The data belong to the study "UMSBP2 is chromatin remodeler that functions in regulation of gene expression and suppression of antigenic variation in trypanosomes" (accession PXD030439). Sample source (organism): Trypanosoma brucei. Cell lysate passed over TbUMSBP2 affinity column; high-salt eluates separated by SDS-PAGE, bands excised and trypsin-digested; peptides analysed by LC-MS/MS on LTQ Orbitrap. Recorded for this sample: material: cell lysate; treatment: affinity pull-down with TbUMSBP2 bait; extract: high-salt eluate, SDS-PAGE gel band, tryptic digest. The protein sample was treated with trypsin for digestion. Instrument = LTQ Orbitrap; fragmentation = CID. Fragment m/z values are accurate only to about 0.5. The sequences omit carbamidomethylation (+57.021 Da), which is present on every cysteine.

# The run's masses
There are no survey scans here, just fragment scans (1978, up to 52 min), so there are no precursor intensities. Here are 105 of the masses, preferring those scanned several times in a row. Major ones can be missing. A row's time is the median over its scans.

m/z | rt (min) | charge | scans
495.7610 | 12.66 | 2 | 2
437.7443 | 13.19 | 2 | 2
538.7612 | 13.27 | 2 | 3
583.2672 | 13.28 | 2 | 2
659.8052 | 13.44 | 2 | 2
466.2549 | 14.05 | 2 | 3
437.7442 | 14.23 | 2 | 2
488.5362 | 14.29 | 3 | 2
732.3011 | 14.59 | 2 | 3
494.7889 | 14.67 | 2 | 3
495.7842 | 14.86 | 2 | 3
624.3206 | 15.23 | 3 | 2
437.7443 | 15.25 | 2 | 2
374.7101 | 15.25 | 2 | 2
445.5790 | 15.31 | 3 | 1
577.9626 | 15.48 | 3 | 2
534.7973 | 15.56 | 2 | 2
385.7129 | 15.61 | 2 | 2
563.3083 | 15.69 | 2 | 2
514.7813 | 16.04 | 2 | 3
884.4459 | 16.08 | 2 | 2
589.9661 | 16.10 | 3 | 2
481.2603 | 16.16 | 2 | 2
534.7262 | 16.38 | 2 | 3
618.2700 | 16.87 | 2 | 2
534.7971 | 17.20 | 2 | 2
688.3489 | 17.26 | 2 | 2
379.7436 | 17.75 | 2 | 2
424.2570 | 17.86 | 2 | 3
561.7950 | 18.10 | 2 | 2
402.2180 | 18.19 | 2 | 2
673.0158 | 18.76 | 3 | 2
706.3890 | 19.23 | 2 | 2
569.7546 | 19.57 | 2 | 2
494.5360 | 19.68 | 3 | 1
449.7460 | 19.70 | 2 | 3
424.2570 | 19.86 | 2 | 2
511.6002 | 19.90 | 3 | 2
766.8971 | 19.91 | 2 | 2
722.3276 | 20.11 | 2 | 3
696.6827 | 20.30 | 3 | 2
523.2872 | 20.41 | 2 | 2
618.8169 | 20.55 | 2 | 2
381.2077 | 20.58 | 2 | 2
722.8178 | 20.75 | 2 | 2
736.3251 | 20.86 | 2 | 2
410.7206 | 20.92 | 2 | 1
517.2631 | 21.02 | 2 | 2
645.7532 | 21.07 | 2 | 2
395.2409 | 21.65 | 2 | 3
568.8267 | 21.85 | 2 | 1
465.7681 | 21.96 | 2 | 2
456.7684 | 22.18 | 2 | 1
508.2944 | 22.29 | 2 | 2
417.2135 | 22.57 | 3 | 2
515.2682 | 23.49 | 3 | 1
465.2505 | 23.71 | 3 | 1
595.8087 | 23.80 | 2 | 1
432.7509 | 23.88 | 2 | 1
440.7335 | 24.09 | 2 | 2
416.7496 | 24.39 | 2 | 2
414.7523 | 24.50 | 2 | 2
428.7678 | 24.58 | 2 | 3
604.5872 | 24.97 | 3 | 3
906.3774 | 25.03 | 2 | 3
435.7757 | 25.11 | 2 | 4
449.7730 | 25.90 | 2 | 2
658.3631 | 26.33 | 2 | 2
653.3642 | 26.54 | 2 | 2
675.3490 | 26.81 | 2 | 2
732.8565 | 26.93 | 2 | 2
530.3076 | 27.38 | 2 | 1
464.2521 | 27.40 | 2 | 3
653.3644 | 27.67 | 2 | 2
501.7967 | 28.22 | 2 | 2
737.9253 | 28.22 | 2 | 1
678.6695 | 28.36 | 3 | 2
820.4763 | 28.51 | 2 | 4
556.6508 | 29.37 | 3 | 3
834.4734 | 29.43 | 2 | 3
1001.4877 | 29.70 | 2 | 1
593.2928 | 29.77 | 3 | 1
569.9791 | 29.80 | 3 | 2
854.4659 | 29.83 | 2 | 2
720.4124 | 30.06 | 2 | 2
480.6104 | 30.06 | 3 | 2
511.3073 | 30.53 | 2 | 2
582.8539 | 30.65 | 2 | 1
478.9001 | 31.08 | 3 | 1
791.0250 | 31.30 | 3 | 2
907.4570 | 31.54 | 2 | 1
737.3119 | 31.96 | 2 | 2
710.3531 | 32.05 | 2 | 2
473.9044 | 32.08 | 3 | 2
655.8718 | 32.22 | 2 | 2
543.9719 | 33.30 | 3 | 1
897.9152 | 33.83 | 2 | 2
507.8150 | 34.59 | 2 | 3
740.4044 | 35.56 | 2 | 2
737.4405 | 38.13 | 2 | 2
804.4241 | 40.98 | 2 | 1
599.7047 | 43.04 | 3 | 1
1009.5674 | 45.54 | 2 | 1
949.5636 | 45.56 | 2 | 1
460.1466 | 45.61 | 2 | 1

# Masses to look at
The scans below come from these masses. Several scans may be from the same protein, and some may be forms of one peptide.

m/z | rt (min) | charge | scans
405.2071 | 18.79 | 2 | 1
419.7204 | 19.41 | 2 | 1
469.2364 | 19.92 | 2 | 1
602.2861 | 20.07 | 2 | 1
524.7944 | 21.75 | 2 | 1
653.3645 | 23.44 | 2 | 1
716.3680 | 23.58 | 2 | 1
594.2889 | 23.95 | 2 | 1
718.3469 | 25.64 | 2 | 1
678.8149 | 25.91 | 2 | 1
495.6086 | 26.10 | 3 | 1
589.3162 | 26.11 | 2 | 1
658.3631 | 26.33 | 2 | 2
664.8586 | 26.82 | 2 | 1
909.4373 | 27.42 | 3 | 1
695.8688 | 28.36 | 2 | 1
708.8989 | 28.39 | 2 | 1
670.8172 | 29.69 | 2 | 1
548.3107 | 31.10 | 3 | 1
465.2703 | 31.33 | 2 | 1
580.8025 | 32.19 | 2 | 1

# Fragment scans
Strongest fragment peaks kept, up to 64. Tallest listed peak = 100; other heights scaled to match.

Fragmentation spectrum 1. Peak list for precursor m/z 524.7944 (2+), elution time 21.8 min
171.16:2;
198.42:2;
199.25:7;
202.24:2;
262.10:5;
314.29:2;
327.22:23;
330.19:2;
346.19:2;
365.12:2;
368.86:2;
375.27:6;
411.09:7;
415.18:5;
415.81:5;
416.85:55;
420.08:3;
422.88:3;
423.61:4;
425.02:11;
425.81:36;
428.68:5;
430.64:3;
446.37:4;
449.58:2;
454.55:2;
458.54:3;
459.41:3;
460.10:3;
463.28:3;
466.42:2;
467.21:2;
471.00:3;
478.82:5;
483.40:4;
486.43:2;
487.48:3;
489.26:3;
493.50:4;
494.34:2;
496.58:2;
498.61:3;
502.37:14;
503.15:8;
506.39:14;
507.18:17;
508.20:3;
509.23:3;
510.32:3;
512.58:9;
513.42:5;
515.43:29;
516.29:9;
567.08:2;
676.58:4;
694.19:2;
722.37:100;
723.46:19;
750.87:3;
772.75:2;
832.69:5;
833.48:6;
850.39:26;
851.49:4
Sequences that fit:
* VVQPSYISR - 50%
From: DNA polymerase delta subunit 2, putative (Tb03.27F10.60, Q57WZ4), if the peptide is right
Ions assigned:
171.16:2 a2+;
198.42:2 ?;
199.25:7 b2+;
202.24:2 ?;
262.10:5 y2+;
314.29:2 ?;
327.22:23 b3+;
330.19:2 ?;
346.19:2 ?;
365.12:2 ?;
368.86:2 ?;
375.27:6 y3+;
411.09:7 ?;
415.18:5 ?;
415.81:5 ?;
416.85:55 y7-H2O++;
420.08:3 ?;
422.88:3 ?;
423.61:4 ?;
425.02:11 ?;
425.81:36 y7++;
428.68:5 ?;
430.64:3 ?;
446.37:4 ?;
449.58:2 ?;
454.55:2 ?;
458.54:3 ?;
459.41:3 ?;
460.10:3 ?;
463.28:3 ?;
466.42:2 ?;
467.21:2 ?;
471.00:3 ?;
478.82:5 ?;
483.40:4 ?;
486.43:2 ?;
487.48:3 ?;
489.26:3 ?;
493.50:4 ?;
494.34:2 ?;
496.58:2 ?;
498.61:3 ?;
502.37:14 ?;
503.15:8 ?;
506.39:14 ?;
507.18:17 ?;
508.20:3 ?;
509.23:3 ?;
510.32:3 ?;
512.58:9 ?;
513.42:5 ?;
515.43:29 ?;
516.29:9 ?;
567.08:2 ?;
676.58:4 ?;
694.19:2 ?;
722.37:100 y6+;
723.46:19 y6+ 13C;
750.87:3 ?;
772.75:2 ?;
832.69:5 ?;
833.48:6 ?;
850.39:26 y7+;
851.49:4 y7+ 13C

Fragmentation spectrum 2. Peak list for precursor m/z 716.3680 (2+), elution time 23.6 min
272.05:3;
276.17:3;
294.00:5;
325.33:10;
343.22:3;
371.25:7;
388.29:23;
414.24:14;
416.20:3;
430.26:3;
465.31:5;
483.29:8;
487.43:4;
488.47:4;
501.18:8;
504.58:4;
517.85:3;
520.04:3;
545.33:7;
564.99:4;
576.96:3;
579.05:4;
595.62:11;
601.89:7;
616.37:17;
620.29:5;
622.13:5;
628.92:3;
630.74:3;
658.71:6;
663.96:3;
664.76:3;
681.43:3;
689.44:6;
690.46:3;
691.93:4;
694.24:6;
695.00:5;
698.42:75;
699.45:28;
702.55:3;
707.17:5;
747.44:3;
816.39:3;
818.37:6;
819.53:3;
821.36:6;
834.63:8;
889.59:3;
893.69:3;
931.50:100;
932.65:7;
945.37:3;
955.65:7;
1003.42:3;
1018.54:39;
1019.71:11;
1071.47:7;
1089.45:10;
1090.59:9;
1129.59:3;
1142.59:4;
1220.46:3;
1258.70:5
Sequences that fit:
* EAAAASPSPYALQR - 99%
From: inositol-polyphosphate 5-phosphatase (Tb11.02.4140, Q385E2)
Ions assigned:
272.05:3 b3+;
276.17:3 ?;
294.00:5 ?;
325.33:10 ?;
343.22:3 b4+;
371.25:7 ?;
388.29:23 ?;
414.24:14 b5+;
416.20:3 y3+;
430.26:3 ?;
465.31:5 ?;
483.29:8 b6-H2O+;
487.43:4 y4+;
488.47:4 ?;
501.18:8 b6+;
504.58:4 ?;
517.85:3 ?;
520.04:3 ?;
545.33:7 y10++;
564.99:4 ?;
576.96:3 ?;
579.05:4 ?;
595.62:11 ?;
601.89:7 ?;
616.37:17 y12++;
620.29:5 ?;
622.13:5 ?;
628.92:3 ?;
630.74:3 ?;
658.71:6 ?;
663.96:3 ?;
664.76:3 ?;
681.43:3 ?;
689.44:6 ?;
690.46:3 ?;
691.93:4 ?;
694.24:6 ?;
695.00:5 ?;
698.42:75 ?;
699.45:28 ?;
702.55:3 ?;
707.17:5 ?;
747.44:3 y6+;
816.39:3 y7-H2O+;
818.37:6 ?;
819.53:3 ?;
821.36:6 ?;
834.63:8 ?;
889.59:3 ?;
893.69:3 ?;
931.50:100 y8+;
932.65:7 y8+ 13C;
945.37:3 b10+;
955.65:7 ?;
1003.42:3 ?;
1018.54:39 y9+;
1019.71:11 y9+ 13C;
1071.47:7 y10-H2O+;
1089.45:10 y10+;
1090.59:9 ?;
1129.59:3 b12+;
1142.59:4 y11-H2O+;
1220.46:3 ?;
1258.70:5 ?

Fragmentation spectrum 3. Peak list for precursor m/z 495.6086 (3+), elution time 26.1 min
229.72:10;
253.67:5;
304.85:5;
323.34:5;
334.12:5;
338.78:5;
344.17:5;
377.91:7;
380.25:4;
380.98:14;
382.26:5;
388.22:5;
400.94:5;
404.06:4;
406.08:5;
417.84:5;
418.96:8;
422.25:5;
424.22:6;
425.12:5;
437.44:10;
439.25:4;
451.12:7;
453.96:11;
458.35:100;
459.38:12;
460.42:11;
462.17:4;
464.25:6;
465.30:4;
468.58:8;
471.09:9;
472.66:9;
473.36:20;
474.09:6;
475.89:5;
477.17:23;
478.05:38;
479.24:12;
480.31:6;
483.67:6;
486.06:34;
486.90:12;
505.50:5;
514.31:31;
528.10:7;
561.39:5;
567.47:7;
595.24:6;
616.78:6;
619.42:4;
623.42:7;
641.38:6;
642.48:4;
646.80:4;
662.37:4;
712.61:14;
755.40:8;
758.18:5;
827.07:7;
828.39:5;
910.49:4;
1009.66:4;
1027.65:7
Sequences that fit:
* RLEEIADTVPVSR - 98%
From: T-complex protein 1 subunit epsilon (Tb11.01.5860, Q382B2)
Ions assigned:
229.72:10 y4++;
253.67:5 ?;
304.85:5 ?;
323.34:5 ?;
334.12:5 ?;
338.78:5 ?;
344.17:5 ?;
377.91:7 ?;
380.25:4 ?;
380.98:14 ?;
382.26:5 b3-NH3+;
388.22:5 ?;
400.94:5 ?;
404.06:4 ?;
406.08:5 ?;
417.84:5 ?;
418.96:8 ?;
422.25:5 ?;
424.22:6 ?;
425.12:5 ?;
437.44:10 ?;
439.25:4 ?;
451.12:7 ?;
453.96:11 ?;
458.35:100 y4+;
459.38:12 y4+ 13C;
460.42:11 ?;
462.17:4 ?;
464.25:6 ?;
465.30:4 ?;
468.58:8 ?;
471.09:9 ?;
472.66:9 ?;
473.36:20 ?;
474.09:6 ?;
475.89:5 ?;
477.17:23 ?;
478.05:38 ?;
479.24:12 ?;
480.31:6 ?;
483.67:6 ?;
486.06:34 ?;
486.90:12 ?;
505.50:5 ?;
514.31:31 b9++;
528.10:7 ?;
561.39:5 ?;
567.47:7 ?;
595.24:6 ?;
616.78:6 ?;
619.42:4 ?;
623.42:7 b5-H2O+;
641.38:6 b5+;
642.48:4 ?;
646.80:4 ?;
662.37:4 ?;
712.61:14 b6+;
755.40:8 ?;
758.18:5 ?;
827.07:7 ?;
828.39:5 ?;
910.49:4 ?;
1009.66:4 ?;
1027.65:7 b9+

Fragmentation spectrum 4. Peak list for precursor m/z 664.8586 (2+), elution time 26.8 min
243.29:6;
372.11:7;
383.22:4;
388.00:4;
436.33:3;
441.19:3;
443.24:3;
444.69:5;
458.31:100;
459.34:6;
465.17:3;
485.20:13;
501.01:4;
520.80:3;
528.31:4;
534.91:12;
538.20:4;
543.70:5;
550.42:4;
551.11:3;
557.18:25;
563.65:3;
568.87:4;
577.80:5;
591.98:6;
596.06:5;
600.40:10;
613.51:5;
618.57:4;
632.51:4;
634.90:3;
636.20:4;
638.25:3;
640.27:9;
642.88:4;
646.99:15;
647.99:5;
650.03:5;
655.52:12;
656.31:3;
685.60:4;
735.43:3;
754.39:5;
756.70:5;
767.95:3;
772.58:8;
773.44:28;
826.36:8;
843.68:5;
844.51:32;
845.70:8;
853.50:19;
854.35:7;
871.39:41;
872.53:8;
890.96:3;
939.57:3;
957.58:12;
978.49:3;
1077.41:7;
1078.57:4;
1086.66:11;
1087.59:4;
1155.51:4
Compared with scan 3, the neutral mass is about 156.10 Da lighter. The peaks in common include scan 3's y4+. Moved by the same mass: that scan's b5+ to 485.20 (b4+ here), b9+ to 871.39 (b8+ here).
Sequences that fit:
* LEEIADTVPVSR - 99%
From: T-complex protein 1 subunit epsilon (Tb11.01.5860, Q382B2)
Ions assigned:
243.29:6 b2+;
372.11:7 b3+;
383.22:4 ?;
388.00:4 ?;
436.33:3 ?;
441.19:3 y4-NH3+;
443.24:3 ?;
444.69:5 ?;
458.31:100 y4+;
459.34:6 y4+ 13C;
465.17:3 ?;
485.20:13 b4+;
501.01:4 ?;
520.80:3 ?;
528.31:4 a5+;
534.91:12 y10-H2O++;
538.20:4 b5-H2O+;
543.70:5 ?;
550.42:4 ?;
551.11:3 ?;
557.18:25 y5+;
563.65:3 ?;
568.87:4 ?;
577.80:5 ?;
591.98:6 ?;
596.06:5 ?;
600.40:10 ?;
613.51:5 ?;
618.57:4 ?;
632.51:4 ?;
634.90:3 ?;
636.20:4 ?;
638.25:3 ?;
640.27:9 ?;
642.88:4 ?;
646.99:15 ?;
647.99:5 ?;
650.03:5 ?;
655.52:12 ?;
656.31:3 ?;
685.60:4 ?;
735.43:3 ?;
754.39:5 b7-H2O+;
756.70:5 ?;
767.95:3 ?;
772.58:8 b7+;
773.44:28 y7+;
826.36:8 y8-H2O+;
843.68:5 ?;
844.51:32 y8+;
845.70:8 y8+ 13C;
853.50:19 b8-H2O+;
854.35:7 b8-H2O+ 13C;
871.39:41 b8+;
872.53:8 b8+ 13C;
890.96:3 ?;
939.57:3 y9-H2O+;
957.58:12 y9+;
978.49:3 ?;
1077.41:7 ?;
1078.57:4 ?;
1086.66:11 y10+;
1087.59:4 y10+ 13C;
1155.51:4 ?

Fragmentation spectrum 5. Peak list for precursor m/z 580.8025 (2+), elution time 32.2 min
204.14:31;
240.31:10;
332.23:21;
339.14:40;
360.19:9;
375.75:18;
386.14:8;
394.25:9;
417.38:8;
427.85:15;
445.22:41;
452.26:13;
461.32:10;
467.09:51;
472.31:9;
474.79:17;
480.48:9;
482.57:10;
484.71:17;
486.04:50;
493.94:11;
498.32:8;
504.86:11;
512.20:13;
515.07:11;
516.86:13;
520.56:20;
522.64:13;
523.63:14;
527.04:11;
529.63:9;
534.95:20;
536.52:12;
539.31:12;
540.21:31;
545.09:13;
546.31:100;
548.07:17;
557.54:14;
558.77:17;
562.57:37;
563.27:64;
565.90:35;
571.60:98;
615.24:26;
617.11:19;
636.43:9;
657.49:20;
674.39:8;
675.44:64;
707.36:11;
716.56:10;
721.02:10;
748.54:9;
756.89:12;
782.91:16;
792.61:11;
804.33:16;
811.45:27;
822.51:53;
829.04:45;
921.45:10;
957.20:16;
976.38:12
Sequences that fit:
* [-17.0265]-QQVFETLQGK - 99%
From: T-complex protein 1 subunit epsilon (Tb11.01.5860, Q382B2)
Ions assigned:
204.14:31 y2+;
240.31:10 ?;
332.23:21 y3+;
339.14:40 b3+;
360.19:9 ?;
375.75:18 ?;
386.14:8 ?;
394.25:9 ?;
417.38:8 ?;
427.85:15 ?;
445.22:41 y4+;
452.26:13 ?;
461.32:10 y8++;
467.09:51 ?;
472.31:9 ?;
474.79:17 ?;
480.48:9 ?;
482.57:10 ?;
484.71:17 ?;
486.04:50 b4+;
493.94:11 ?;
498.32:8 ?;
504.86:11 ?;
512.20:13 ?;
515.07:11 ?;
516.86:13 ?;
520.56:20 ?;
522.64:13 ?;
523.63:14 ?;
527.04:11 ?;
529.63:9 ?;
534.95:20 ?;
536.52:12 ?;
539.31:12 ?;
540.21:31 ?;
545.09:13 ?;
546.31:100 y5+;
548.07:17 ?;
557.54:14 ?;
558.77:17 ?;
562.57:37 ?;
563.27:64 ?;
565.90:35 ?;
571.60:98 precursor-H2O++;
615.24:26 b5+;
617.11:19 ?;
636.43:9 ?;
657.49:20 ?;
674.39:8 ?;
675.44:64 y6+;
707.36:11 ?;
716.56:10 ?;
721.02:10 ?;
748.54:9 ?;
756.89:12 ?;
782.91:16 ?;
792.61:11 ?;
804.33:16 ?;
811.45:27 b7-H2O+;
822.51:53 y7+;
829.04:45 ?;
921.45:10 y8+;
957.20:16 ?;
976.38:12 ?

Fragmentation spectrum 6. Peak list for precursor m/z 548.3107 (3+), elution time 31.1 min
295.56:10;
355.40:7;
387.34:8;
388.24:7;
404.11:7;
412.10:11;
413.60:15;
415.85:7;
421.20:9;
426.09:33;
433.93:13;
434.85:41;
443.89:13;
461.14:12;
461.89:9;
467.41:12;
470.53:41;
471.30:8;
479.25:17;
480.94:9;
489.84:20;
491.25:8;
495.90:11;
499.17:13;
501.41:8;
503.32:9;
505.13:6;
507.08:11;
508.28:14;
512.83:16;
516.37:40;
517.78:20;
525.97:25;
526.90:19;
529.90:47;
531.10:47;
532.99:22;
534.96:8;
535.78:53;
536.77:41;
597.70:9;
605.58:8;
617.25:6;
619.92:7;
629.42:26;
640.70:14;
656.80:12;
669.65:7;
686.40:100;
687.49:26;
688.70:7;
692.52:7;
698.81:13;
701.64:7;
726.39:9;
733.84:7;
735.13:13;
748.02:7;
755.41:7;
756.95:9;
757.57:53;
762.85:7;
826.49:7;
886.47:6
Sequences that fit:
* QATKDAGTIAGLEVLR - 85%
From: Heat shock 70 kDa protein 4 (P11145)
Ions assigned:
295.56:10 ?;
355.40:7 ?;
387.34:8 y3+ or b8++;
388.24:7 ?;
404.11:7 ?;
412.10:11 ?;
413.60:15 ?;
415.85:7 ?;
421.20:9 ?;
426.09:33 ?;
433.93:13 ?;
434.85:41 b9-H2O++;
443.89:13 b9++;
461.14:12 ?;
461.89:9 ?;
467.41:12 ?;
470.53:41 ?;
471.30:8 ?;
479.25:17 b10++;
480.94:9 ?;
489.84:20 ?;
491.25:8 ?;
495.90:11 ?;
499.17:13 ?;
501.41:8 ?;
503.32:9 ?;
505.13:6 ?;
507.08:11 ?;
508.28:14 ?;
512.83:16 ?;
516.37:40 y4+;
517.78:20 ?;
525.97:25 ?;
526.90:19 ?;
529.90:47 ?;
531.10:47 ?;
532.99:22 ?;
534.96:8 ?;
535.78:53 ?;
536.77:41 ?;
597.70:9 ?;
605.58:8 ?;
617.25:6 ?;
619.92:7 ?;
629.42:26 y5+;
640.70:14 ?;
656.80:12 ?;
669.65:7 ?;
686.40:100 y6+;
687.49:26 y6+ 13C;
688.70:7 ?;
692.52:7 ?;
698.81:13 ?;
701.64:7 ?;
726.39:9 ?;
733.84:7 ?;
735.13:13 b15++;
748.02:7 ?;
755.41:7 b8-H2O+;
756.95:9 ?;
757.57:53 y7+;
762.85:7 ?;
826.49:7 ?;
886.47:6 b9+

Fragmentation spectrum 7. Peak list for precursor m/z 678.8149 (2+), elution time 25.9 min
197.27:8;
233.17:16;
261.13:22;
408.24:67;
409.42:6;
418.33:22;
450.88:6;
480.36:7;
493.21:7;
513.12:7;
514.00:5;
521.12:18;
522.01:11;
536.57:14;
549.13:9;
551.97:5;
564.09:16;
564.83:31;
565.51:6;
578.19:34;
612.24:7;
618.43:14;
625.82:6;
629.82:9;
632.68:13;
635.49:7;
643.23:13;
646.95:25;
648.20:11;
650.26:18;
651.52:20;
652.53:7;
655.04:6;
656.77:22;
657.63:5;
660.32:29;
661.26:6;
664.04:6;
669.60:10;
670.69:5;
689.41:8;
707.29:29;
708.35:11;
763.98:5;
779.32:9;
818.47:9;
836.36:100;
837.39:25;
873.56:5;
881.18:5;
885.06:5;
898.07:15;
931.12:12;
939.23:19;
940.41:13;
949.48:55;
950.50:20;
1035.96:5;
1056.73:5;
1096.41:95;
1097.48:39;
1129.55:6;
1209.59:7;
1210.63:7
Sequences that fit:
* M[+15.9949]IFIEECPSSK - 99%
From: T-complex protein 1 subunit epsilon (Tb11.01.5860, Q382B2)
Ions assigned:
197.27:8 ?;
233.17:16 a2+;
261.13:22 b2+;
408.24:67 b3+;
409.42:6 b3+ 13C;
418.33:22 y4+;
450.88:6 ?;
480.36:7 ?;
493.21:7 a4+;
513.12:7 ?;
514.00:5 ?;
521.12:18 b4+;
522.01:11 ?;
536.57:14 ?;
549.13:9 y9++;
551.97:5 ?;
564.09:16 ?;
564.83:31 ?;
565.51:6 ?;
578.19:34 y5+;
612.24:7 ?;
618.43:14 ?;
625.82:6 ?;
629.82:9 ?;
632.68:13 ?;
635.49:7 ?;
643.23:13 ?;
646.95:25 ?;
648.20:11 ?;
650.26:18 b5+;
651.52:20 ?;
652.53:7 ?;
655.04:6 ?;
656.77:22 ?;
657.63:5 ?;
660.32:29 ?;
661.26:6 ?;
664.04:6 ?;
669.60:10 precursor-H2O++;
670.69:5 ?;
689.41:8 y6-H2O+;
707.29:29 y6+;
708.35:11 y6+ 13C;
763.98:5 ?;
779.32:9 b6+;
818.47:9 ?;
836.36:100 y7+;
837.39:25 y7+ 13C;
873.56:5 ?;
881.18:5 ?;
885.06:5 ?;
898.07:15 ?;
931.12:12 ?;
939.23:19 b7+;
940.41:13 b7+ 13C;
949.48:55 y8+;
950.50:20 y8+ 13C;
1035.96:5 ?;
1056.73:5 ?;
1096.41:95 y9+;
1097.48:39 y9+ 13C;
1129.55:6 ?;
1209.59:7 y10+;
1210.63:7 ?

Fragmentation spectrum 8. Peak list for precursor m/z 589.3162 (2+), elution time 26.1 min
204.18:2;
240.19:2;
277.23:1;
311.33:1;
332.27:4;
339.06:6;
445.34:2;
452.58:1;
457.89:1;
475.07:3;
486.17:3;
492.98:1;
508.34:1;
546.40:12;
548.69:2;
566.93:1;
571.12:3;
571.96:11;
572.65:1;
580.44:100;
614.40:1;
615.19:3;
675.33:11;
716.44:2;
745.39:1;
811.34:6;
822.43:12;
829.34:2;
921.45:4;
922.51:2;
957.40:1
Compared with scan 5, this peptide measures about 17.03 Da heavier. The peaks in common include that scan's y2+, y3+, y4+, y5+, y6+, y7+ and y8+.
Sequences that fit:
* QQVFETLQGK - 99%
From: T-complex protein 1 subunit epsilon (Tb11.01.5860, Q382B2)
Ions assigned:
204.18:2 y2+;
240.19:2 b2-NH3+;
277.23:1 ?;
311.33:1 ?;
332.27:4 y3+;
339.06:6 b3-NH3+;
445.34:2 y4+;
452.58:1 ?;
457.89:1 ?;
475.07:3 ?;
486.17:3 b4-NH3+;
492.98:1 ?;
508.34:1 ?;
546.40:12 y5+;
548.69:2 ?;
566.93:1 ?;
571.12:3 ?;
571.96:11 ?;
572.65:1 ?;
580.44:100 precursor-H2O++;
614.40:1 ?;
615.19:3 b5-NH3+;
675.33:11 y6+;
716.44:2 ?;
745.39:1 ?;
811.34:6 ?;
822.43:12 y7+;
829.34:2 b7-NH3+;
921.45:4 y8+;
922.51:2 y8+ 13C;
957.40:1 ?

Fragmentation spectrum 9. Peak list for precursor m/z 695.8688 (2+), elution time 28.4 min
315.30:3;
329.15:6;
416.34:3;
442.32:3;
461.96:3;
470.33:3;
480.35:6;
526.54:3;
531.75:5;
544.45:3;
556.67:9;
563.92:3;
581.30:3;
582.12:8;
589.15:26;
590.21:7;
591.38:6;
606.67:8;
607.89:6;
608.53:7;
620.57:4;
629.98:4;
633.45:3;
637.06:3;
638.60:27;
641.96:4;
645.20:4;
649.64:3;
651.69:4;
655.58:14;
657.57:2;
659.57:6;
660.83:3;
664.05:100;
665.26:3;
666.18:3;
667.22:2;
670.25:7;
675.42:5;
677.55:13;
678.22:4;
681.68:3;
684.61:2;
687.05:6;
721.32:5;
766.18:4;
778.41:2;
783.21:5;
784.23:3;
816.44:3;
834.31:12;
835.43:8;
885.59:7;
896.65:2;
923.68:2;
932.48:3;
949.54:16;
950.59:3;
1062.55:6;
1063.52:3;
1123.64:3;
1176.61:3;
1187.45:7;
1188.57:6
Sequences that fit:
* DVNLDLIKM[+15.9949]EGK - 99%
From: T-complex protein 1 subunit epsilon (Tb11.01.5860, Q382B2)
Ions assigned:
315.30:3 ?;
329.15:6 b3+;
416.34:3 ?;
442.32:3 b4+;
461.96:3 ?;
470.33:3 ?;
480.35:6 y4+;
526.54:3 ?;
531.75:5 ?;
544.45:3 ?;
556.67:9 ?;
563.92:3 ?;
581.30:3 ?;
582.12:8 ?;
589.15:26 y10++;
590.21:7 ?;
591.38:6 ?;
606.67:8 ?;
607.89:6 ?;
608.53:7 ?;
620.57:4 ?;
629.98:4 ?;
633.45:3 ?;
637.06:3 ?;
638.60:27 y11++;
641.96:4 ?;
645.20:4 ?;
649.64:3 ?;
651.69:4 ?;
655.58:14 ?;
657.57:2 ?;
659.57:6 ?;
660.83:3 ?;
664.05:100 ?;
665.26:3 ?;
666.18:3 ?;
667.22:2 ?;
670.25:7 b6+;
675.42:5 ?;
677.55:13 ?;
678.22:4 ?;
681.68:3 ?;
684.61:2 ?;
687.05:6 ?;
721.32:5 y6+;
766.18:4 ?;
778.41:2 ?;
783.21:5 ?;
784.23:3 ?;
816.44:3 y7-H2O+;
834.31:12 y7+;
835.43:8 y7+ 13C;
885.59:7 ?;
896.65:2 ?;
923.68:2 ?;
932.48:3 y8-NH3+;
949.54:16 y8+;
950.59:3 y8+ 13C;
1062.55:6 y9+;
1063.52:3 y9+ 13C;
1123.64:3 ?;
1176.61:3 y10+;
1187.45:7 b10+;
1188.57:6 ?

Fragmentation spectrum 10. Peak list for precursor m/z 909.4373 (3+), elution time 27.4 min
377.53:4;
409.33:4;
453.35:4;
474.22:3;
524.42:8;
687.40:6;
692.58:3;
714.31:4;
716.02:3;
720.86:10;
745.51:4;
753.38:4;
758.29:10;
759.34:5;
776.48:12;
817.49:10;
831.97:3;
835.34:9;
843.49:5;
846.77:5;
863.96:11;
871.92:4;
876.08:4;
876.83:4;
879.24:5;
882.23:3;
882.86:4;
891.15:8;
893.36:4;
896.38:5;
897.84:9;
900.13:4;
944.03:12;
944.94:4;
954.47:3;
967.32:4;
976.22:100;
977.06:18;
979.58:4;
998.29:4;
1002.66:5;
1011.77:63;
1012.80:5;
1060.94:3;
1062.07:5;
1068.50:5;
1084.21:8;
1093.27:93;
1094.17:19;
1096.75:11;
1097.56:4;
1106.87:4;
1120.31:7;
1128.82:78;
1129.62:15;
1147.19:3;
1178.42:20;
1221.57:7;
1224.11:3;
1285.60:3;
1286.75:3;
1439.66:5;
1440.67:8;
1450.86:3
Sequences that fit:
* IGGGSVAYAPQGLDGAEGGDHPPTVTM[+15.9949]R - 90%
From: Present in the outer mitochondrial membrane proteome 10 (Tb11.01.4740, Q382L8)
Ions assigned:
377.53:4 ?;
409.33:4 y7++;
453.35:4 b6-H2O+;
474.22:3 ?;
524.42:8 b7-H2O+;
687.40:6 b8-H2O+;
692.58:3 ?;
714.31:4 ?;
716.02:3 ?;
720.86:10 y14++;
745.51:4 ?;
753.38:4 ?;
758.29:10 b9-H2O+;
759.34:5 b9-H2O+ 13C;
776.48:12 b9+;
817.49:10 y7+;
831.97:3 ?;
835.34:9 y16++;
843.49:5 ?;
846.77:5 ?;
863.96:11 ?;
871.92:4 ?;
876.08:4 ?;
876.83:4 ?;
879.24:5 ?;
882.23:3 ?;
882.86:4 ?;
891.15:8 ?;
893.36:4 ?;
896.38:5 ?;
897.84:9 ?;
900.13:4 ?;
944.03:12 ?;
944.94:4 ?;
954.47:3 y8+;
967.32:4 ?;
976.22:100 y19++;
977.06:18 ?;
979.58:4 ?;
998.29:4 ?;
1002.66:5 ?;
1011.77:63 y20++;
1012.80:5 ?;
1060.94:3 ?;
1062.07:5 ?;
1068.50:5 ?;
1084.21:8 ?;
1093.27:93 y21++;
1094.17:19 ?;
1096.75:11 ?;
1097.56:4 ?;
1106.87:4 ?;
1120.31:7 ?;
1128.82:78 y22++;
1129.62:15 ?;
1147.19:3 ?;
1178.42:20 y23++;
1221.57:7 y24++;
1224.11:3 ?;
1285.60:3 ?;
1286.75:3 ?;
1439.66:5 ?;
1440.67:8 y14+;
1450.86:3 ?

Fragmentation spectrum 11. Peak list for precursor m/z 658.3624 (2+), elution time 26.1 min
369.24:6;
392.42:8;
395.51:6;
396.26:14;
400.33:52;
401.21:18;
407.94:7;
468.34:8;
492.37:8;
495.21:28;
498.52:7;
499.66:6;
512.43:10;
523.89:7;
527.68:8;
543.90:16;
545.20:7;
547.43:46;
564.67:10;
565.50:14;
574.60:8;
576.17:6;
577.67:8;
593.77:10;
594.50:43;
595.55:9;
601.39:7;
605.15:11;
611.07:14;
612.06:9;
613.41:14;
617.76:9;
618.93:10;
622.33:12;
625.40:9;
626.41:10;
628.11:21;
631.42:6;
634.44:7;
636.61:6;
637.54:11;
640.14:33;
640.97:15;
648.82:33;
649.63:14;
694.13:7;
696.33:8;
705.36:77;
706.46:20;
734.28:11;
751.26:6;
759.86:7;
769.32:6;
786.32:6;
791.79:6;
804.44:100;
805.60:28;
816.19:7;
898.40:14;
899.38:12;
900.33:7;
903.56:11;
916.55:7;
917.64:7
Sequences that fit:
* VAAGNVVGTFPQR - 98%
From: DNA polymerase delta subunit 2, putative (Tb03.27F10.60, Q57WZ4)
Ions assigned:
369.24:6 ?;
392.42:8 ?;
395.51:6 ?;
396.26:14 b5-NH3+;
400.33:52 y3+;
401.21:18 y3+ 13C;
407.94:7 ?;
468.34:8 ?;
492.37:8 ?;
495.21:28 b6-NH3+;
498.52:7 ?;
499.66:6 ?;
512.43:10 b6+;
523.89:7 ?;
527.68:8 ?;
543.90:16 ?;
545.20:7 ?;
547.43:46 y4+;
564.67:10 ?;
565.50:14 ?;
574.60:8 ?;
576.17:6 ?;
577.67:8 ?;
593.77:10 ?;
594.50:43 ?;
595.55:9 ?;
601.39:7 ?;
605.15:11 ?;
611.07:14 ?;
612.06:9 ?;
613.41:14 ?;
617.76:9 ?;
618.93:10 ?;
622.33:12 ?;
625.40:9 ?;
626.41:10 ?;
628.11:21 ?;
631.42:6 y5-NH3+;
634.44:7 ?;
636.61:6 ?;
637.54:11 ?;
640.14:33 ?;
640.97:15 ?;
648.82:33 ?;
649.63:14 ?;
694.13:7 ?;
696.33:8 ?;
705.36:77 y6+;
706.46:20 y6+ 13C;
734.28:11 ?;
751.26:6 ?;
759.86:7 ?;
769.32:6 b9+;
786.32:6 ?;
791.79:6 ?;
804.44:100 y7+;
805.60:28 y7+ 13C;
816.19:7 ?;
898.40:14 ?;
899.38:12 ?;
900.33:7 ?;
903.56:11 y8+;
916.55:7 b10+;
917.64:7 ?

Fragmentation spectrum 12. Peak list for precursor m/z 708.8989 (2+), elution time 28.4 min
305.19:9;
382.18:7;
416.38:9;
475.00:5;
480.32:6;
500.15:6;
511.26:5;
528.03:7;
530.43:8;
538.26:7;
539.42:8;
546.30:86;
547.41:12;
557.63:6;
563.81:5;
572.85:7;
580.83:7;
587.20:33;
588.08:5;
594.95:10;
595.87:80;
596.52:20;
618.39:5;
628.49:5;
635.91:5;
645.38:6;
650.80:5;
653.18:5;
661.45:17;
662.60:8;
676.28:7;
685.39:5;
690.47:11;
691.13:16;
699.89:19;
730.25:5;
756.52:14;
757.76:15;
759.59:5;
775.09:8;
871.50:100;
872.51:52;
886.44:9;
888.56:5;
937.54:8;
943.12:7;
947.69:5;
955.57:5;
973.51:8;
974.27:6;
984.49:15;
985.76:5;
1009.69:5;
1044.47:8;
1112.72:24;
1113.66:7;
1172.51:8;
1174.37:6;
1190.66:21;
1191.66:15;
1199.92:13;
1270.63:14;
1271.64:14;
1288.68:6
Sequences that fit:
* IIPRFEDLQSAK - 99%
From: T-complex protein 1 subunit epsilon (Tb11.01.5860, Q382B2)
Ions assigned:
305.19:9 y3+;
382.18:7 ?;
416.38:9 y4-NH3+;
475.00:5 ?;
480.32:6 b4+;
500.15:6 ?;
511.26:5 ?;
528.03:7 ?;
530.43:8 ?;
538.26:7 ?;
539.42:8 ?;
546.30:86 y5+;
547.41:12 y5+ 13C;
557.63:6 ?;
563.81:5 ?;
572.85:7 ?;
580.83:7 ?;
587.20:33 ?;
588.08:5 ?;
594.95:10 ?;
595.87:80 y10++;
596.52:20 ?;
618.39:5 ?;
628.49:5 ?;
635.91:5 ?;
645.38:6 ?;
650.80:5 ?;
653.18:5 ?;
661.45:17 y6+;
662.60:8 y6+ 13C;
676.28:7 ?;
685.39:5 ?;
690.47:11 ?;
691.13:16 ?;
699.89:19 precursor-H2O++;
730.25:5 ?;
756.52:14 b6+;
757.76:15 ?;
759.59:5 ?;
775.09:8 ?;
871.50:100 b7+;
872.51:52 b7+ 13C;
886.44:9 ?;
888.56:5 ?;
937.54:8 y8+;
943.12:7 ?;
947.69:5 ?;
955.57:5 ?;
973.51:8 ?;
974.27:6 ?;
984.49:15 b8+;
985.76:5 ?;
1009.69:5 ?;
1044.47:8 ?;
1112.72:24 b9+;
1113.66:7 b9+ 13C;
1172.51:8 y10-H2O+;
1174.37:6 ?;
1190.66:21 y10+;
1191.66:15 y10+ 13C;
1199.92:13 b10+;
1270.63:14 b11+;
1271.64:14 b11+ 13C;
1288.68:6 ?

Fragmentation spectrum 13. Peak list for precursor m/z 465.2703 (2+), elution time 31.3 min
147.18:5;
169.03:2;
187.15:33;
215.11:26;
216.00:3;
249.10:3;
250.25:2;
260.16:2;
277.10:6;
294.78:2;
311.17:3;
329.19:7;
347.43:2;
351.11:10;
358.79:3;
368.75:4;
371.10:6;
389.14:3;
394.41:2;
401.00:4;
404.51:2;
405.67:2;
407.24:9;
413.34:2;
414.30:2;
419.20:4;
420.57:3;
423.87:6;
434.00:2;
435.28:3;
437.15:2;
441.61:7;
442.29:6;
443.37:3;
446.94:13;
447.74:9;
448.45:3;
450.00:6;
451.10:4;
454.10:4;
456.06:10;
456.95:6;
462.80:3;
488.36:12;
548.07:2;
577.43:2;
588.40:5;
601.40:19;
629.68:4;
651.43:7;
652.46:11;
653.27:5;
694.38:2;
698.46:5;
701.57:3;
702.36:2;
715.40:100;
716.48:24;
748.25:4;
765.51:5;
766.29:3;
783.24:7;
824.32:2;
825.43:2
Relative to scan 9, the neutral mass is about 461.20 Da lighter. Recurring here: that scan's b3+ and b4+. Shifted by that mass: that scan's y6+ to 260.16 (y2+ here), y8+ to 488.36 (y4+ here), y9+ to 601.40 (y5+ here), y10+ to 715.40 (y6+ here).
Sequences that fit:
* DVNLDLIK - 98%
From: T-complex protein 1 subunit epsilon (Tb11.01.5860, Q382B2)
Ions assigned:
147.18:5 y1+;
169.03:2 ?;
187.15:33 a2+;
215.11:26 b2+;
216.00:3 ?;
249.10:3 ?;
250.25:2 ?;
260.16:2 y2+;
277.10:6 ?;
294.78:2 ?;
311.17:3 b3-H2O+;
329.19:7 b3+;
347.43:2 ?;
351.11:10 ?;
358.79:3 ?;
368.75:4 ?;
371.10:6 ?;
389.14:3 ?;
394.41:2 ?;
401.00:4 ?;
404.51:2 ?;
405.67:2 ?;
407.24:9 ?;
413.34:2 ?;
414.30:2 ?;
419.20:4 ?;
420.57:3 ?;
423.87:6 ?;
434.00:2 ?;
435.28:3 ?;
437.15:2 ?;
441.61:7 ?;
442.29:6 b4+;
443.37:3 ?;
446.94:13 ?;
447.74:9 ?;
448.45:3 ?;
450.00:6 ?;
451.10:4 ?;
454.10:4 ?;
456.06:10 precursor-H2O++;
456.95:6 ?;
462.80:3 ?;
488.36:12 y4+;
548.07:2 ?;
577.43:2 ?;
588.40:5 ?;
601.40:19 y5+;
629.68:4 ?;
651.43:7 ?;
652.46:11 b6-H2O+;
653.27:5 ?;
694.38:2 ?;
698.46:5 y6-NH3+;
701.57:3 ?;
702.36:2 ?;
715.40:100 y6+;
716.48:24 y6+ 13C;
748.25:4 ?;
765.51:5 b7-H2O+;
766.29:3 ?;
783.24:7 ?;
824.32:2 ?;
825.43:2 ?

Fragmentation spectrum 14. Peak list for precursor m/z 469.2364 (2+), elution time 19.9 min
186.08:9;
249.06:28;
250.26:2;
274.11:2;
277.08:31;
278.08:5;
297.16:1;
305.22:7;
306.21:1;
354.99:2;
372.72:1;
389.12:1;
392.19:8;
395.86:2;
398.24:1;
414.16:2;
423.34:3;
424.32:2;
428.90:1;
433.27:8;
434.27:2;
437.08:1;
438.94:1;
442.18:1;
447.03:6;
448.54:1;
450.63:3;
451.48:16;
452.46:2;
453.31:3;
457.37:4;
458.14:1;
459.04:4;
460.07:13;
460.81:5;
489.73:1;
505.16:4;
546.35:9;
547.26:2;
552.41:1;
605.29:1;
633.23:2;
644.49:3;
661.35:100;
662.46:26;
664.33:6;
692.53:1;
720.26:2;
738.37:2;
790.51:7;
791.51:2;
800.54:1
Compared with scan 12, the neutral mass is about 479.33 Da lighter. Shared peaks include that scan's y3+, y5+ and y6+. Moved by the same mass: that scan's b6+ to 277.08 (b2+ here), b7+ to 392.19 (b3+ here), b8+ to 505.16 (b4+ here), b10+ to 720.26 (b6+ here).
Sequences that fit:
* FEDLQSAK - 99%
From: T-complex protein 1 subunit epsilon (Tb11.01.5860, Q382B2)
Ions assigned:
186.08:9 ?;
249.06:28 a2+;
250.26:2 ?;
274.11:2 ?;
277.08:31 b2+;
278.08:5 ?;
297.16:1 ?;
305.22:7 y3+;
306.21:1 ?;
354.99:2 ?;
372.72:1 ?;
389.12:1 ?;
392.19:8 b3+;
395.86:2 ?;
398.24:1 ?;
414.16:2 ?;
423.34:3 ?;
424.32:2 ?;
428.90:1 ?;
433.27:8 y4+;
434.27:2 y4+ 13C;
437.08:1 ?;
438.94:1 ?;
442.18:1 ?;
447.03:6 ?;
448.54:1 ?;
450.63:3 ?;
451.48:16 ?;
452.46:2 ?;
453.31:3 ?;
457.37:4 ?;
458.14:1 ?;
459.04:4 ?;
460.07:13 precursor-H2O++;
460.81:5 ?;
489.73:1 ?;
505.16:4 b4+;
546.35:9 y5+;
547.26:2 y5+ 13C;
552.41:1 ?;
605.29:1 ?;
633.23:2 ?;
644.49:3 y6-NH3+;
661.35:100 y6+;
662.46:26 y6+ 13C;
664.33:6 ?;
692.53:1 ?;
720.26:2 b6+;
738.37:2 ?;
790.51:7 y7+;
791.51:2 ?;
800.54:1 ?

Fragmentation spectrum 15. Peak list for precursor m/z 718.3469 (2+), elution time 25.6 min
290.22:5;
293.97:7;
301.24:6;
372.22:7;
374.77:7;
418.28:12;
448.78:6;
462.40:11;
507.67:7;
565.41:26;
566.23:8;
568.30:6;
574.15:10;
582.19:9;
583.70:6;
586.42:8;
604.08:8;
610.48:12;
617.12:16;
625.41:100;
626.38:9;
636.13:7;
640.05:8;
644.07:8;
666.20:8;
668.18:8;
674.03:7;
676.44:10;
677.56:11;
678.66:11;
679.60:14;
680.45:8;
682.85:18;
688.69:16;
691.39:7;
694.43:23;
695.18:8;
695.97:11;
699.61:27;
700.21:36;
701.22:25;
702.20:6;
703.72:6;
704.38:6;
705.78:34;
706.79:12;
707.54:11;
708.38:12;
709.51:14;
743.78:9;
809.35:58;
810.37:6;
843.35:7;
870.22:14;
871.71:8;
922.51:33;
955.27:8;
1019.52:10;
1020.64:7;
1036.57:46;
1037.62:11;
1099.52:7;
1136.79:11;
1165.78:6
Sequences that fit:
* ADNVNLDEFKDR - 99%
From: Present in the outer mitochondrial membrane proteome 10 (Tb11.01.4740, Q382L8)
Ions assigned:
290.22:5 y2+;
293.97:7 ?;
301.24:6 b3+;
372.22:7 a4+;
374.77:7 ?;
418.28:12 y3+;
448.78:6 ?;
462.40:11 ?;
507.67:7 ?;
565.41:26 y4+;
566.23:8 y4+ 13C;
568.30:6 y9++;
574.15:10 ?;
582.19:9 ?;
583.70:6 ?;
586.42:8 ?;
604.08:8 ?;
610.48:12 ?;
617.12:16 ?;
625.41:100 y10++;
626.38:9 ?;
636.13:7 ?;
640.05:8 ?;
644.07:8 ?;
666.20:8 ?;
668.18:8 ?;
674.03:7 ?;
676.44:10 y5-H2O+;
677.56:11 ?;
678.66:11 ?;
679.60:14 ?;
680.45:8 ?;
682.85:18 y11++;
688.69:16 ?;
691.39:7 ?;
694.43:23 y5+;
695.18:8 ?;
695.97:11 ?;
699.61:27 ?;
700.21:36 ?;
701.22:25 ?;
702.20:6 ?;
703.72:6 ?;
704.38:6 ?;
705.78:34 ?;
706.79:12 ?;
707.54:11 ?;
708.38:12 ?;
709.51:14 precursor-H2O++;
743.78:9 ?;
809.35:58 y6+;
810.37:6 y6+ 13C;
843.35:7 a8+;
870.22:14 ?;
871.71:8 ?;
922.51:33 y7+;
955.27:8 ?;
1019.52:10 y8-NH3+;
1020.64:7 y8-NH3+ 13C;
1036.57:46 y8+;
1037.62:11 y8+ 13C;
1099.52:7 ?;
1136.79:11 ?;
1165.78:6 ?

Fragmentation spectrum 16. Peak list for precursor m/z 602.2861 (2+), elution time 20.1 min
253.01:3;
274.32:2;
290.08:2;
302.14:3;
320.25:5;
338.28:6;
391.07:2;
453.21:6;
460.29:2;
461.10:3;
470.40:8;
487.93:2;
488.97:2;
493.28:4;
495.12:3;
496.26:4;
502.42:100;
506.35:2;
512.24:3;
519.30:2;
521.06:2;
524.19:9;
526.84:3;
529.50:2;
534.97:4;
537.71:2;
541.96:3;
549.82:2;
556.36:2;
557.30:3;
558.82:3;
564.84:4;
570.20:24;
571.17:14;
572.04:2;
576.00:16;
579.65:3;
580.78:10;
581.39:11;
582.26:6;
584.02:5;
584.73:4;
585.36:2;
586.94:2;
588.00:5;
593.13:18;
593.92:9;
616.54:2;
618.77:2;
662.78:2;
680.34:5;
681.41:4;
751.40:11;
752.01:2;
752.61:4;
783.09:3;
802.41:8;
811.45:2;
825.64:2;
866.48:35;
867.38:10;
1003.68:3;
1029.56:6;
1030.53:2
Sequences that fit:
* SLHDAVCM[+15.9949]VR - 99%
From: T-complex protein 1 subunit epsilon (Tb11.01.5860, Q382B2)
Ions assigned:
253.01:3 ?;
274.32:2 ?;
290.08:2 ?;
302.14:3 ?;
320.25:5 b3-H2O+;
338.28:6 b3+;
391.07:2 ?;
453.21:6 b4+;
460.29:2 ?;
461.10:3 ?;
470.40:8 ?;
487.93:2 ?;
488.97:2 ?;
493.28:4 ?;
495.12:3 ?;
496.26:4 a5+;
502.42:100 y8++;
506.35:2 ?;
512.24:3 ?;
519.30:2 ?;
521.06:2 ?;
524.19:9 b5+;
526.84:3 ?;
529.50:2 ?;
534.97:4 ?;
537.71:2 ?;
541.96:3 ?;
549.82:2 ?;
556.36:2 ?;
557.30:3 ?;
558.82:3 y9++;
564.84:4 ?;
570.20:24 ?;
571.17:14 ?;
572.04:2 ?;
576.00:16 ?;
579.65:3 ?;
580.78:10 ?;
581.39:11 y4+;
582.26:6 ?;
584.02:5 ?;
584.73:4 ?;
585.36:2 ?;
586.94:2 ?;
588.00:5 ?;
593.13:18 precursor-H2O++;
593.92:9 ?;
616.54:2 ?;
618.77:2 ?;
662.78:2 ?;
680.34:5 y5+;
681.41:4 ?;
751.40:11 y6+;
752.01:2 ?;
752.61:4 ?;
783.09:3 ?;
802.41:8 ?;
811.45:2 ?;
825.64:2 ?;
866.48:35 y7+;
867.38:10 y7+ 13C;
1003.68:3 ?;
1029.56:6 b9+;
1030.53:2 b9+ 13C

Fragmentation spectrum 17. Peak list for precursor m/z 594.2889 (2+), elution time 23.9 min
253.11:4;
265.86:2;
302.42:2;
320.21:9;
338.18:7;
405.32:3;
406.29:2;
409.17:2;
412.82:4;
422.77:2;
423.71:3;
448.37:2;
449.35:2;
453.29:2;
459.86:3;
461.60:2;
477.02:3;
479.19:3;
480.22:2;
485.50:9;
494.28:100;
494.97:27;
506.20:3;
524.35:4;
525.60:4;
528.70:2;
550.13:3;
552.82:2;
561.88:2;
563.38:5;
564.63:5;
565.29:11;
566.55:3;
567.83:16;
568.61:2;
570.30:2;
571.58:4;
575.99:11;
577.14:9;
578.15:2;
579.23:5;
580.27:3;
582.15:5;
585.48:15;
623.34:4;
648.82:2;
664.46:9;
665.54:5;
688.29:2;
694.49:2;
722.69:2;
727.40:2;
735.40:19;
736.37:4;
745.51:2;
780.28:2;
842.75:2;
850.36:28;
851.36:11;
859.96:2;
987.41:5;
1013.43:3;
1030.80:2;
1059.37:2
Compared with scan 16, the neutral mass is about 15.99 Da lighter. The peaks in common include scan 16's b3+ and b5+. Moved by the same mass: scan 16's b9+ to 1013.43, y4+ to 565.29, y5+ to 664.46, y6+ to 735.40, y7+ to 850.36.
Sequences that fit:
* SLHDAVCMVR - 99%
From: T-complex protein 1 subunit epsilon (Tb11.01.5860, Q382B2)
Ions assigned:
253.11:4 ?;
265.86:2 ?;
302.42:2 ?;
320.21:9 b3-H2O+;
338.18:7 b3+;
405.32:3 y3+;
406.29:2 ?;
409.17:2 ?;
412.82:4 ?;
422.77:2 ?;
423.71:3 ?;
448.37:2 ?;
449.35:2 ?;
453.29:2 ?;
459.86:3 ?;
461.60:2 ?;
477.02:3 ?;
479.19:3 ?;
480.22:2 ?;
485.50:9 y8-H2O++;
494.28:100 y8++;
494.97:27 ?;
506.20:3 b5-H2O+;
524.35:4 b5+;
525.60:4 ?;
528.70:2 ?;
550.13:3 ?;
552.82:2 ?;
561.88:2 ?;
563.38:5 ?;
564.63:5 ?;
565.29:11 y4+;
566.55:3 ?;
567.83:16 ?;
568.61:2 ?;
570.30:2 ?;
571.58:4 ?;
575.99:11 ?;
577.14:9 ?;
578.15:2 ?;
579.23:5 ?;
580.27:3 ?;
582.15:5 ?;
585.48:15 precursor-H2O++;
623.34:4 b6+;
648.82:2 ?;
664.46:9 y5+;
665.54:5 y5+ 13C;
688.29:2 ?;
694.49:2 ?;
722.69:2 ?;
727.40:2 ?;
735.40:19 y6+;
736.37:4 y6+ 13C;
745.51:2 ?;
780.28:2 ?;
842.75:2 ?;
850.36:28 y7+;
851.36:11 y7+ 13C;
859.96:2 ?;
987.41:5 y8+;
1013.43:3 b9+;
1030.80:2 ?;
1059.37:2 ?

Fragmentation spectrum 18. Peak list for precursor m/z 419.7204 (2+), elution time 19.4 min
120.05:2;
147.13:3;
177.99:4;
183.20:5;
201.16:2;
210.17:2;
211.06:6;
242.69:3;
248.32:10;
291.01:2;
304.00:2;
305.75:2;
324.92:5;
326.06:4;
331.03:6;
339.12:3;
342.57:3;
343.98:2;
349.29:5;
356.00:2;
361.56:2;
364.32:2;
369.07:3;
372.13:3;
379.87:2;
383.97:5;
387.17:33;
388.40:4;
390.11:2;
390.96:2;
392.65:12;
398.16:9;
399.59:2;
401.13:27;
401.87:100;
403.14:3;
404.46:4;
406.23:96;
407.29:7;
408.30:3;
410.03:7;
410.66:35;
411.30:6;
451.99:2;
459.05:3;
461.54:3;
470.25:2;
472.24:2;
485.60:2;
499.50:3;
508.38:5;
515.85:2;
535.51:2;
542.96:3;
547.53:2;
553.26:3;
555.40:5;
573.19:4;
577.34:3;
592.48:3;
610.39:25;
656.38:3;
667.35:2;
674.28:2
Sequences that fit:
* EVGFGTTK - 99%
From: T-complex protein 1 subunit epsilon (Tb11.01.5860, Q382B2)
Ions assigned:
120.05:2 ?;
147.13:3 y1+;
177.99:4 ?;
183.20:5 ?;
201.16:2 ?;
210.17:2 ?;
211.06:6 ?;
242.69:3 ?;
248.32:10 y2+;
291.01:2 ?;
304.00:2 ?;
305.75:2 ?;
324.92:5 ?;
326.06:4 ?;
331.03:6 ?;
339.12:3 ?;
342.57:3 ?;
343.98:2 ?;
349.29:5 y3+;
356.00:2 ?;
361.56:2 ?;
364.32:2 ?;
369.07:3 ?;
372.13:3 ?;
379.87:2 ?;
383.97:5 ?;
387.17:33 ?;
388.40:4 ?;
390.11:2 ?;
390.96:2 ?;
392.65:12 ?;
398.16:9 ?;
399.59:2 ?;
401.13:27 ?;
401.87:100 ?;
403.14:3 ?;
404.46:4 ?;
406.23:96 y4+;
407.29:7 y4+ 13C;
408.30:3 ?;
410.03:7 ?;
410.66:35 precursor-H2O++;
411.30:6 ?;
451.99:2 ?;
459.05:3 ?;
461.54:3 ?;
470.25:2 ?;
472.24:2 b5-H2O+;
485.60:2 ?;
499.50:3 ?;
508.38:5 ?;
515.85:2 ?;
535.51:2 ?;
542.96:3 ?;
547.53:2 ?;
553.26:3 y5+;
555.40:5 ?;
573.19:4 ?;
577.34:3 ?;
592.48:3 ?;
610.39:25 y6+;
656.38:3 ?;
667.35:2 ?;
674.28:2 ?

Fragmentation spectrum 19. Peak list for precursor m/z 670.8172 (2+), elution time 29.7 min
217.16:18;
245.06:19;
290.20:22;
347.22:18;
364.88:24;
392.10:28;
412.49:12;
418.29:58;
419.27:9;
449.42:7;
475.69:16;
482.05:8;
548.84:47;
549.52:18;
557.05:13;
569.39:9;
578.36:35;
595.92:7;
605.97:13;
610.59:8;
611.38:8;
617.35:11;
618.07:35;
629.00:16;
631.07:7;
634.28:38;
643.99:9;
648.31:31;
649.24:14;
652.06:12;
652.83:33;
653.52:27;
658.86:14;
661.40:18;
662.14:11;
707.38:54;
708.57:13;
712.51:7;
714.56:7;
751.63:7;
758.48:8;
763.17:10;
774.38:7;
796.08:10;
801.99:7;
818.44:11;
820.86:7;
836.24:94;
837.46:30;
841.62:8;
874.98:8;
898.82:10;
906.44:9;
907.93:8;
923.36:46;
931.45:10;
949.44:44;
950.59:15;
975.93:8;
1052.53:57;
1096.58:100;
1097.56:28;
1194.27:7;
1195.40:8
Relative to scan 7, this peptide measures about 16.00 Da lighter. The peaks in common include that scan's y4+, y5+, y6+, y7+, y8+, y9+ and y9++. Shifted by that mass: that scan's b2+ to 245.06, b3+ to 392.10, b5+ to 634.28, b6+ to 763.17, b7+ to 923.36.
Sequences that fit:
* MIFIEECPSSK - 99%
From: T-complex protein 1 subunit epsilon (Tb11.01.5860, Q382B2)
Ions assigned:
217.16:18 a2+;
245.06:19 b2+;
290.20:22 ?;
347.22:18 ?;
364.88:24 ?;
392.10:28 b3+;
412.49:12 ?;
418.29:58 y4+;
419.27:9 y4+ 13C;
449.42:7 ?;
475.69:16 ?;
482.05:8 ?;
548.84:47 y9++;
549.52:18 ?;
557.05:13 ?;
569.39:9 ?;
578.36:35 y5+;
595.92:7 ?;
605.97:13 ?;
610.59:8 ?;
611.38:8 ?;
617.35:11 ?;
618.07:35 ?;
629.00:16 ?;
631.07:7 ?;
634.28:38 b5+;
643.99:9 ?;
648.31:31 ?;
649.24:14 ?;
652.06:12 ?;
652.83:33 ?;
653.52:27 ?;
658.86:14 ?;
661.40:18 ?;
662.14:11 precursor-H2O++;
707.38:54 y6+;
708.57:13 y6+ 13C;
712.51:7 ?;
714.56:7 ?;
751.63:7 ?;
758.48:8 ?;
763.17:10 b6+;
774.38:7 ?;
796.08:10 ?;
801.99:7 ?;
818.44:11 ?;
820.86:7 ?;
836.24:94 y7+;
837.46:30 ?;
841.62:8 ?;
874.98:8 ?;
898.82:10 ?;
906.44:9 ?;
907.93:8 ?;
923.36:46 b7+;
931.45:10 y8-H2O+;
949.44:44 y8+;
950.59:15 y8+ 13C;
975.93:8 ?;
1052.53:57 ?;
1096.58:100 y9+;
1097.56:28 y9+ 13C;
1194.27:7 b10+;
1195.40:8 ?

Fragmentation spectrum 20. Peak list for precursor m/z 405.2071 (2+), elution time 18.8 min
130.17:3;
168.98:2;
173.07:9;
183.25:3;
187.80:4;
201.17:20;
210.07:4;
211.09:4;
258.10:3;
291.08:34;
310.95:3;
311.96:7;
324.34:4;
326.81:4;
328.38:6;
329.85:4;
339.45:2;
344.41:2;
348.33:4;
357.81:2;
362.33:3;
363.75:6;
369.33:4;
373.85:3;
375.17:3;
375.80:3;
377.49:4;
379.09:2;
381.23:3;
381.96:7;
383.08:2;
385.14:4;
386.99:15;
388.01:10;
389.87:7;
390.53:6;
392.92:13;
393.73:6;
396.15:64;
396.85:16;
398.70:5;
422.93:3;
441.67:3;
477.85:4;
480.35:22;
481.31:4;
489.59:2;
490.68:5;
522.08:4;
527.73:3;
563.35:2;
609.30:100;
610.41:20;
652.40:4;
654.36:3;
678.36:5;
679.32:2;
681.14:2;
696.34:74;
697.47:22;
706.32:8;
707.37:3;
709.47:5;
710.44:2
Sequences that fit:
* ISEGFEK - 90%
From: T-complex protein 1 subunit epsilon (Tb11.01.5860, Q382B2)
Ions assigned:
130.17:3 ?;
168.98:2 ?;
173.07:9 a2+;
183.25:3 ?;
187.80:4 ?;
201.17:20 b2+;
210.07:4 ?;
211.09:4 ?;
258.10:3 ?;
291.08:34 ?;
310.95:3 ?;
311.96:7 ?;
324.34:4 ?;
326.81:4 ?;
328.38:6 ?;
329.85:4 ?;
339.45:2 ?;
344.41:2 ?;
348.33:4 ?;
357.81:2 ?;
362.33:3 ?;
363.75:6 ?;
369.33:4 ?;
373.85:3 ?;
375.17:3 ?;
375.80:3 ?;
377.49:4 ?;
379.09:2 ?;
381.23:3 ?;
381.96:7 ?;
383.08:2 ?;
385.14:4 ?;
386.99:15 ?;
388.01:10 ?;
389.87:7 ?;
390.53:6 ?;
392.92:13 ?;
393.73:6 ?;
396.15:64 precursor-H2O++;
396.85:16 ?;
398.70:5 ?;
422.93:3 ?;
441.67:3 ?;
477.85:4 ?;
480.35:22 y4+;
481.31:4 y4+ 13C;
489.59:2 ?;
490.68:5 ?;
522.08:4 ?;
527.73:3 ?;
563.35:2 ?;
609.30:100 y5+;
610.41:20 y5+ 13C;
652.40:4 ?;
654.36:3 ?;
678.36:5 y6-H2O+;
679.32:2 ?;
681.14:2 ?;
696.34:74 y6+;
697.47:22 y6+ 13C;
706.32:8 ?;
707.37:3 ?;
709.47:5 ?;
710.44:2 ?

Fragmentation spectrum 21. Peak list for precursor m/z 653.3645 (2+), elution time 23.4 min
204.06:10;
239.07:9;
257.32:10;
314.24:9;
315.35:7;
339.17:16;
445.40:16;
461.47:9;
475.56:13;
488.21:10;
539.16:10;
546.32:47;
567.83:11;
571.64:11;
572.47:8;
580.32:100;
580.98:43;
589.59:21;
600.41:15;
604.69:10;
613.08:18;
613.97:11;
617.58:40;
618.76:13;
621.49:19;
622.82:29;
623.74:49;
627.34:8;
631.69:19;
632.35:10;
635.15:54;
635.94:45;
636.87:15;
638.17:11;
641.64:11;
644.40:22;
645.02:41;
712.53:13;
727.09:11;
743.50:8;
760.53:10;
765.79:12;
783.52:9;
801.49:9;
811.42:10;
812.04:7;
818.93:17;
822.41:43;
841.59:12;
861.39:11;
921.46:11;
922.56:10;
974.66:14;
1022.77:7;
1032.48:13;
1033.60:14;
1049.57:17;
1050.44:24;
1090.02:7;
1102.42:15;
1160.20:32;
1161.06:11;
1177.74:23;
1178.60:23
Against scan 8, the neutral mass is about 128.10 Da heavier. Recurring here: that scan's y2+, y4+, y5+, y7+ and y8+.
Sequences that fit:
* KQQVFETLQGK - 99%
From: T-complex protein 1 subunit epsilon (Tb11.01.5860, Q382B2)
Ions assigned:
204.06:10 y2+;
239.07:9 b2-H2O+;
257.32:10 b2+;
314.24:9 y3-H2O+;
315.35:7 ?;
339.17:16 ?;
445.40:16 y4+;
461.47:9 y8++;
475.56:13 ?;
488.21:10 ?;
539.16:10 ?;
546.32:47 y5+;
567.83:11 ?;
571.64:11 ?;
572.47:8 ?;
580.32:100 b10++ or y10-H2O++;
580.98:43 ?;
589.59:21 y10++;
600.41:15 ?;
604.69:10 ?;
613.08:18 ?;
613.97:11 ?;
617.58:40 ?;
618.76:13 ?;
621.49:19 ?;
622.82:29 ?;
623.74:49 ?;
627.34:8 ?;
631.69:19 ?;
632.35:10 ?;
635.15:54 ?;
635.94:45 ?;
636.87:15 ?;
638.17:11 ?;
641.64:11 ?;
644.40:22 precursor-H2O++;
645.02:41 ?;
712.53:13 ?;
727.09:11 ?;
743.50:8 b6-NH3+;
760.53:10 b6+;
765.79:12 ?;
783.52:9 ?;
801.49:9 ?;
811.42:10 ?;
812.04:7 ?;
818.93:17 ?;
822.41:43 y7+;
841.59:12 ?;
861.39:11 b7+;
921.46:11 y8+;
922.56:10 ?;
974.66:14 b8+;
1022.77:7 ?;
1032.48:13 ?;
1033.60:14 ?;
1049.57:17 y9+;
1050.44:24 ?;
1090.02:7 ?;
1102.42:15 ?;
1160.20:32 ?;
1161.06:11 ?;
1177.74:23 y10+;
1178.60:23 ?

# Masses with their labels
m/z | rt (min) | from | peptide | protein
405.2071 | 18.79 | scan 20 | ISEGFEK | T-complex protein 1 subunit epsilon (Q382B2)
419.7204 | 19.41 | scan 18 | EVGFGTTK | T-complex protein 1 subunit epsilon (Q382B2)
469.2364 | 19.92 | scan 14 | FEDLQSAK | T-complex protein 1 subunit epsilon (Q382B2)
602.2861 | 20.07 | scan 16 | SLHDAVCM[+15.9949]VR | T-complex protein 1 subunit epsilon (Q382B2)
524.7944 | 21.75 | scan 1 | VVQPSYISR (uncertain) | Tb03.27F10.60, if the peptide is right
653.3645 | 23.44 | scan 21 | KQQVFETLQGK | T-complex protein 1 subunit epsilon (Q382B2)
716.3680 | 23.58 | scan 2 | EAAAASPSPYALQR | inositol-polyphosphate 5-phosphatase (Q385E2)
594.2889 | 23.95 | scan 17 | SLHDAVCMVR | T-complex protein 1 subunit epsilon (Q382B2)
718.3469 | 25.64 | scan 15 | ADNVNLDEFKDR | Present in the outer mitochondrial membrane proteome 10 (Q382L8)
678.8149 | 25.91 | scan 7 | M[+15.9949]IFIEECPSSK | T-complex protein 1 subunit epsilon (Q382B2)
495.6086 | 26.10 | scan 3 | RLEEIADTVPVSR | T-complex protein 1 subunit epsilon (Q382B2)
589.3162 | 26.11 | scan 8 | QQVFETLQGK | T-complex protein 1 subunit epsilon (Q382B2)
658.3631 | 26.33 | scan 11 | VAAGNVVGTFPQR | Tb03.27F10.60
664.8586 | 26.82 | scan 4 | LEEIADTVPVSR | T-complex protein 1 subunit epsilon (Q382B2)
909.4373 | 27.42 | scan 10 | IGGGSVAYAPQGLDGAEGGDHPPTVTM[+15.9949]R | Present in the outer mitochondrial membrane proteome 10 (Q382L8)
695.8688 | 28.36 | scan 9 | DVNLDLIKM[+15.9949]EGK | T-complex protein 1 subunit epsilon (Q382B2)
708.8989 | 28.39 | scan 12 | IIPRFEDLQSAK | T-complex protein 1 subunit epsilon (Q382B2)
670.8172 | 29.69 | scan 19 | MIFIEECPSSK | T-complex protein 1 subunit epsilon (Q382B2)
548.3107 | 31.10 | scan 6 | QATKDAGTIAGLEVLR | Heat shock 70 kDa protein 4 (P11145)
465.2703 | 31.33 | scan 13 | DVNLDLIK | T-complex protein 1 subunit epsilon (Q382B2)
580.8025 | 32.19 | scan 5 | [-17.0265]-QQVFETLQGK | T-complex protein 1 subunit epsilon (Q382B2)

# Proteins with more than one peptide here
- Scans 3, 4, 5, 7, 8, 9, 12, 13, 14, 16, 17, 18, 19, 20 and 21: 12 peptides of T-complex protein 1 subunit epsilon (Tb11.01.5860, Q382B2). These scans cover residues 129-135, 143-155, 199-210, 337-348, 357-364, 367-377, 397-406 and 499-509 of its 538 residues.
- Scans 10 and 15: 2 peptides of Present in the outer mitochondrial membrane proteome 10 (Tb11.01.4740, Q382L8). These scans cover residues 171-182 and 429-456 of its 560 residues.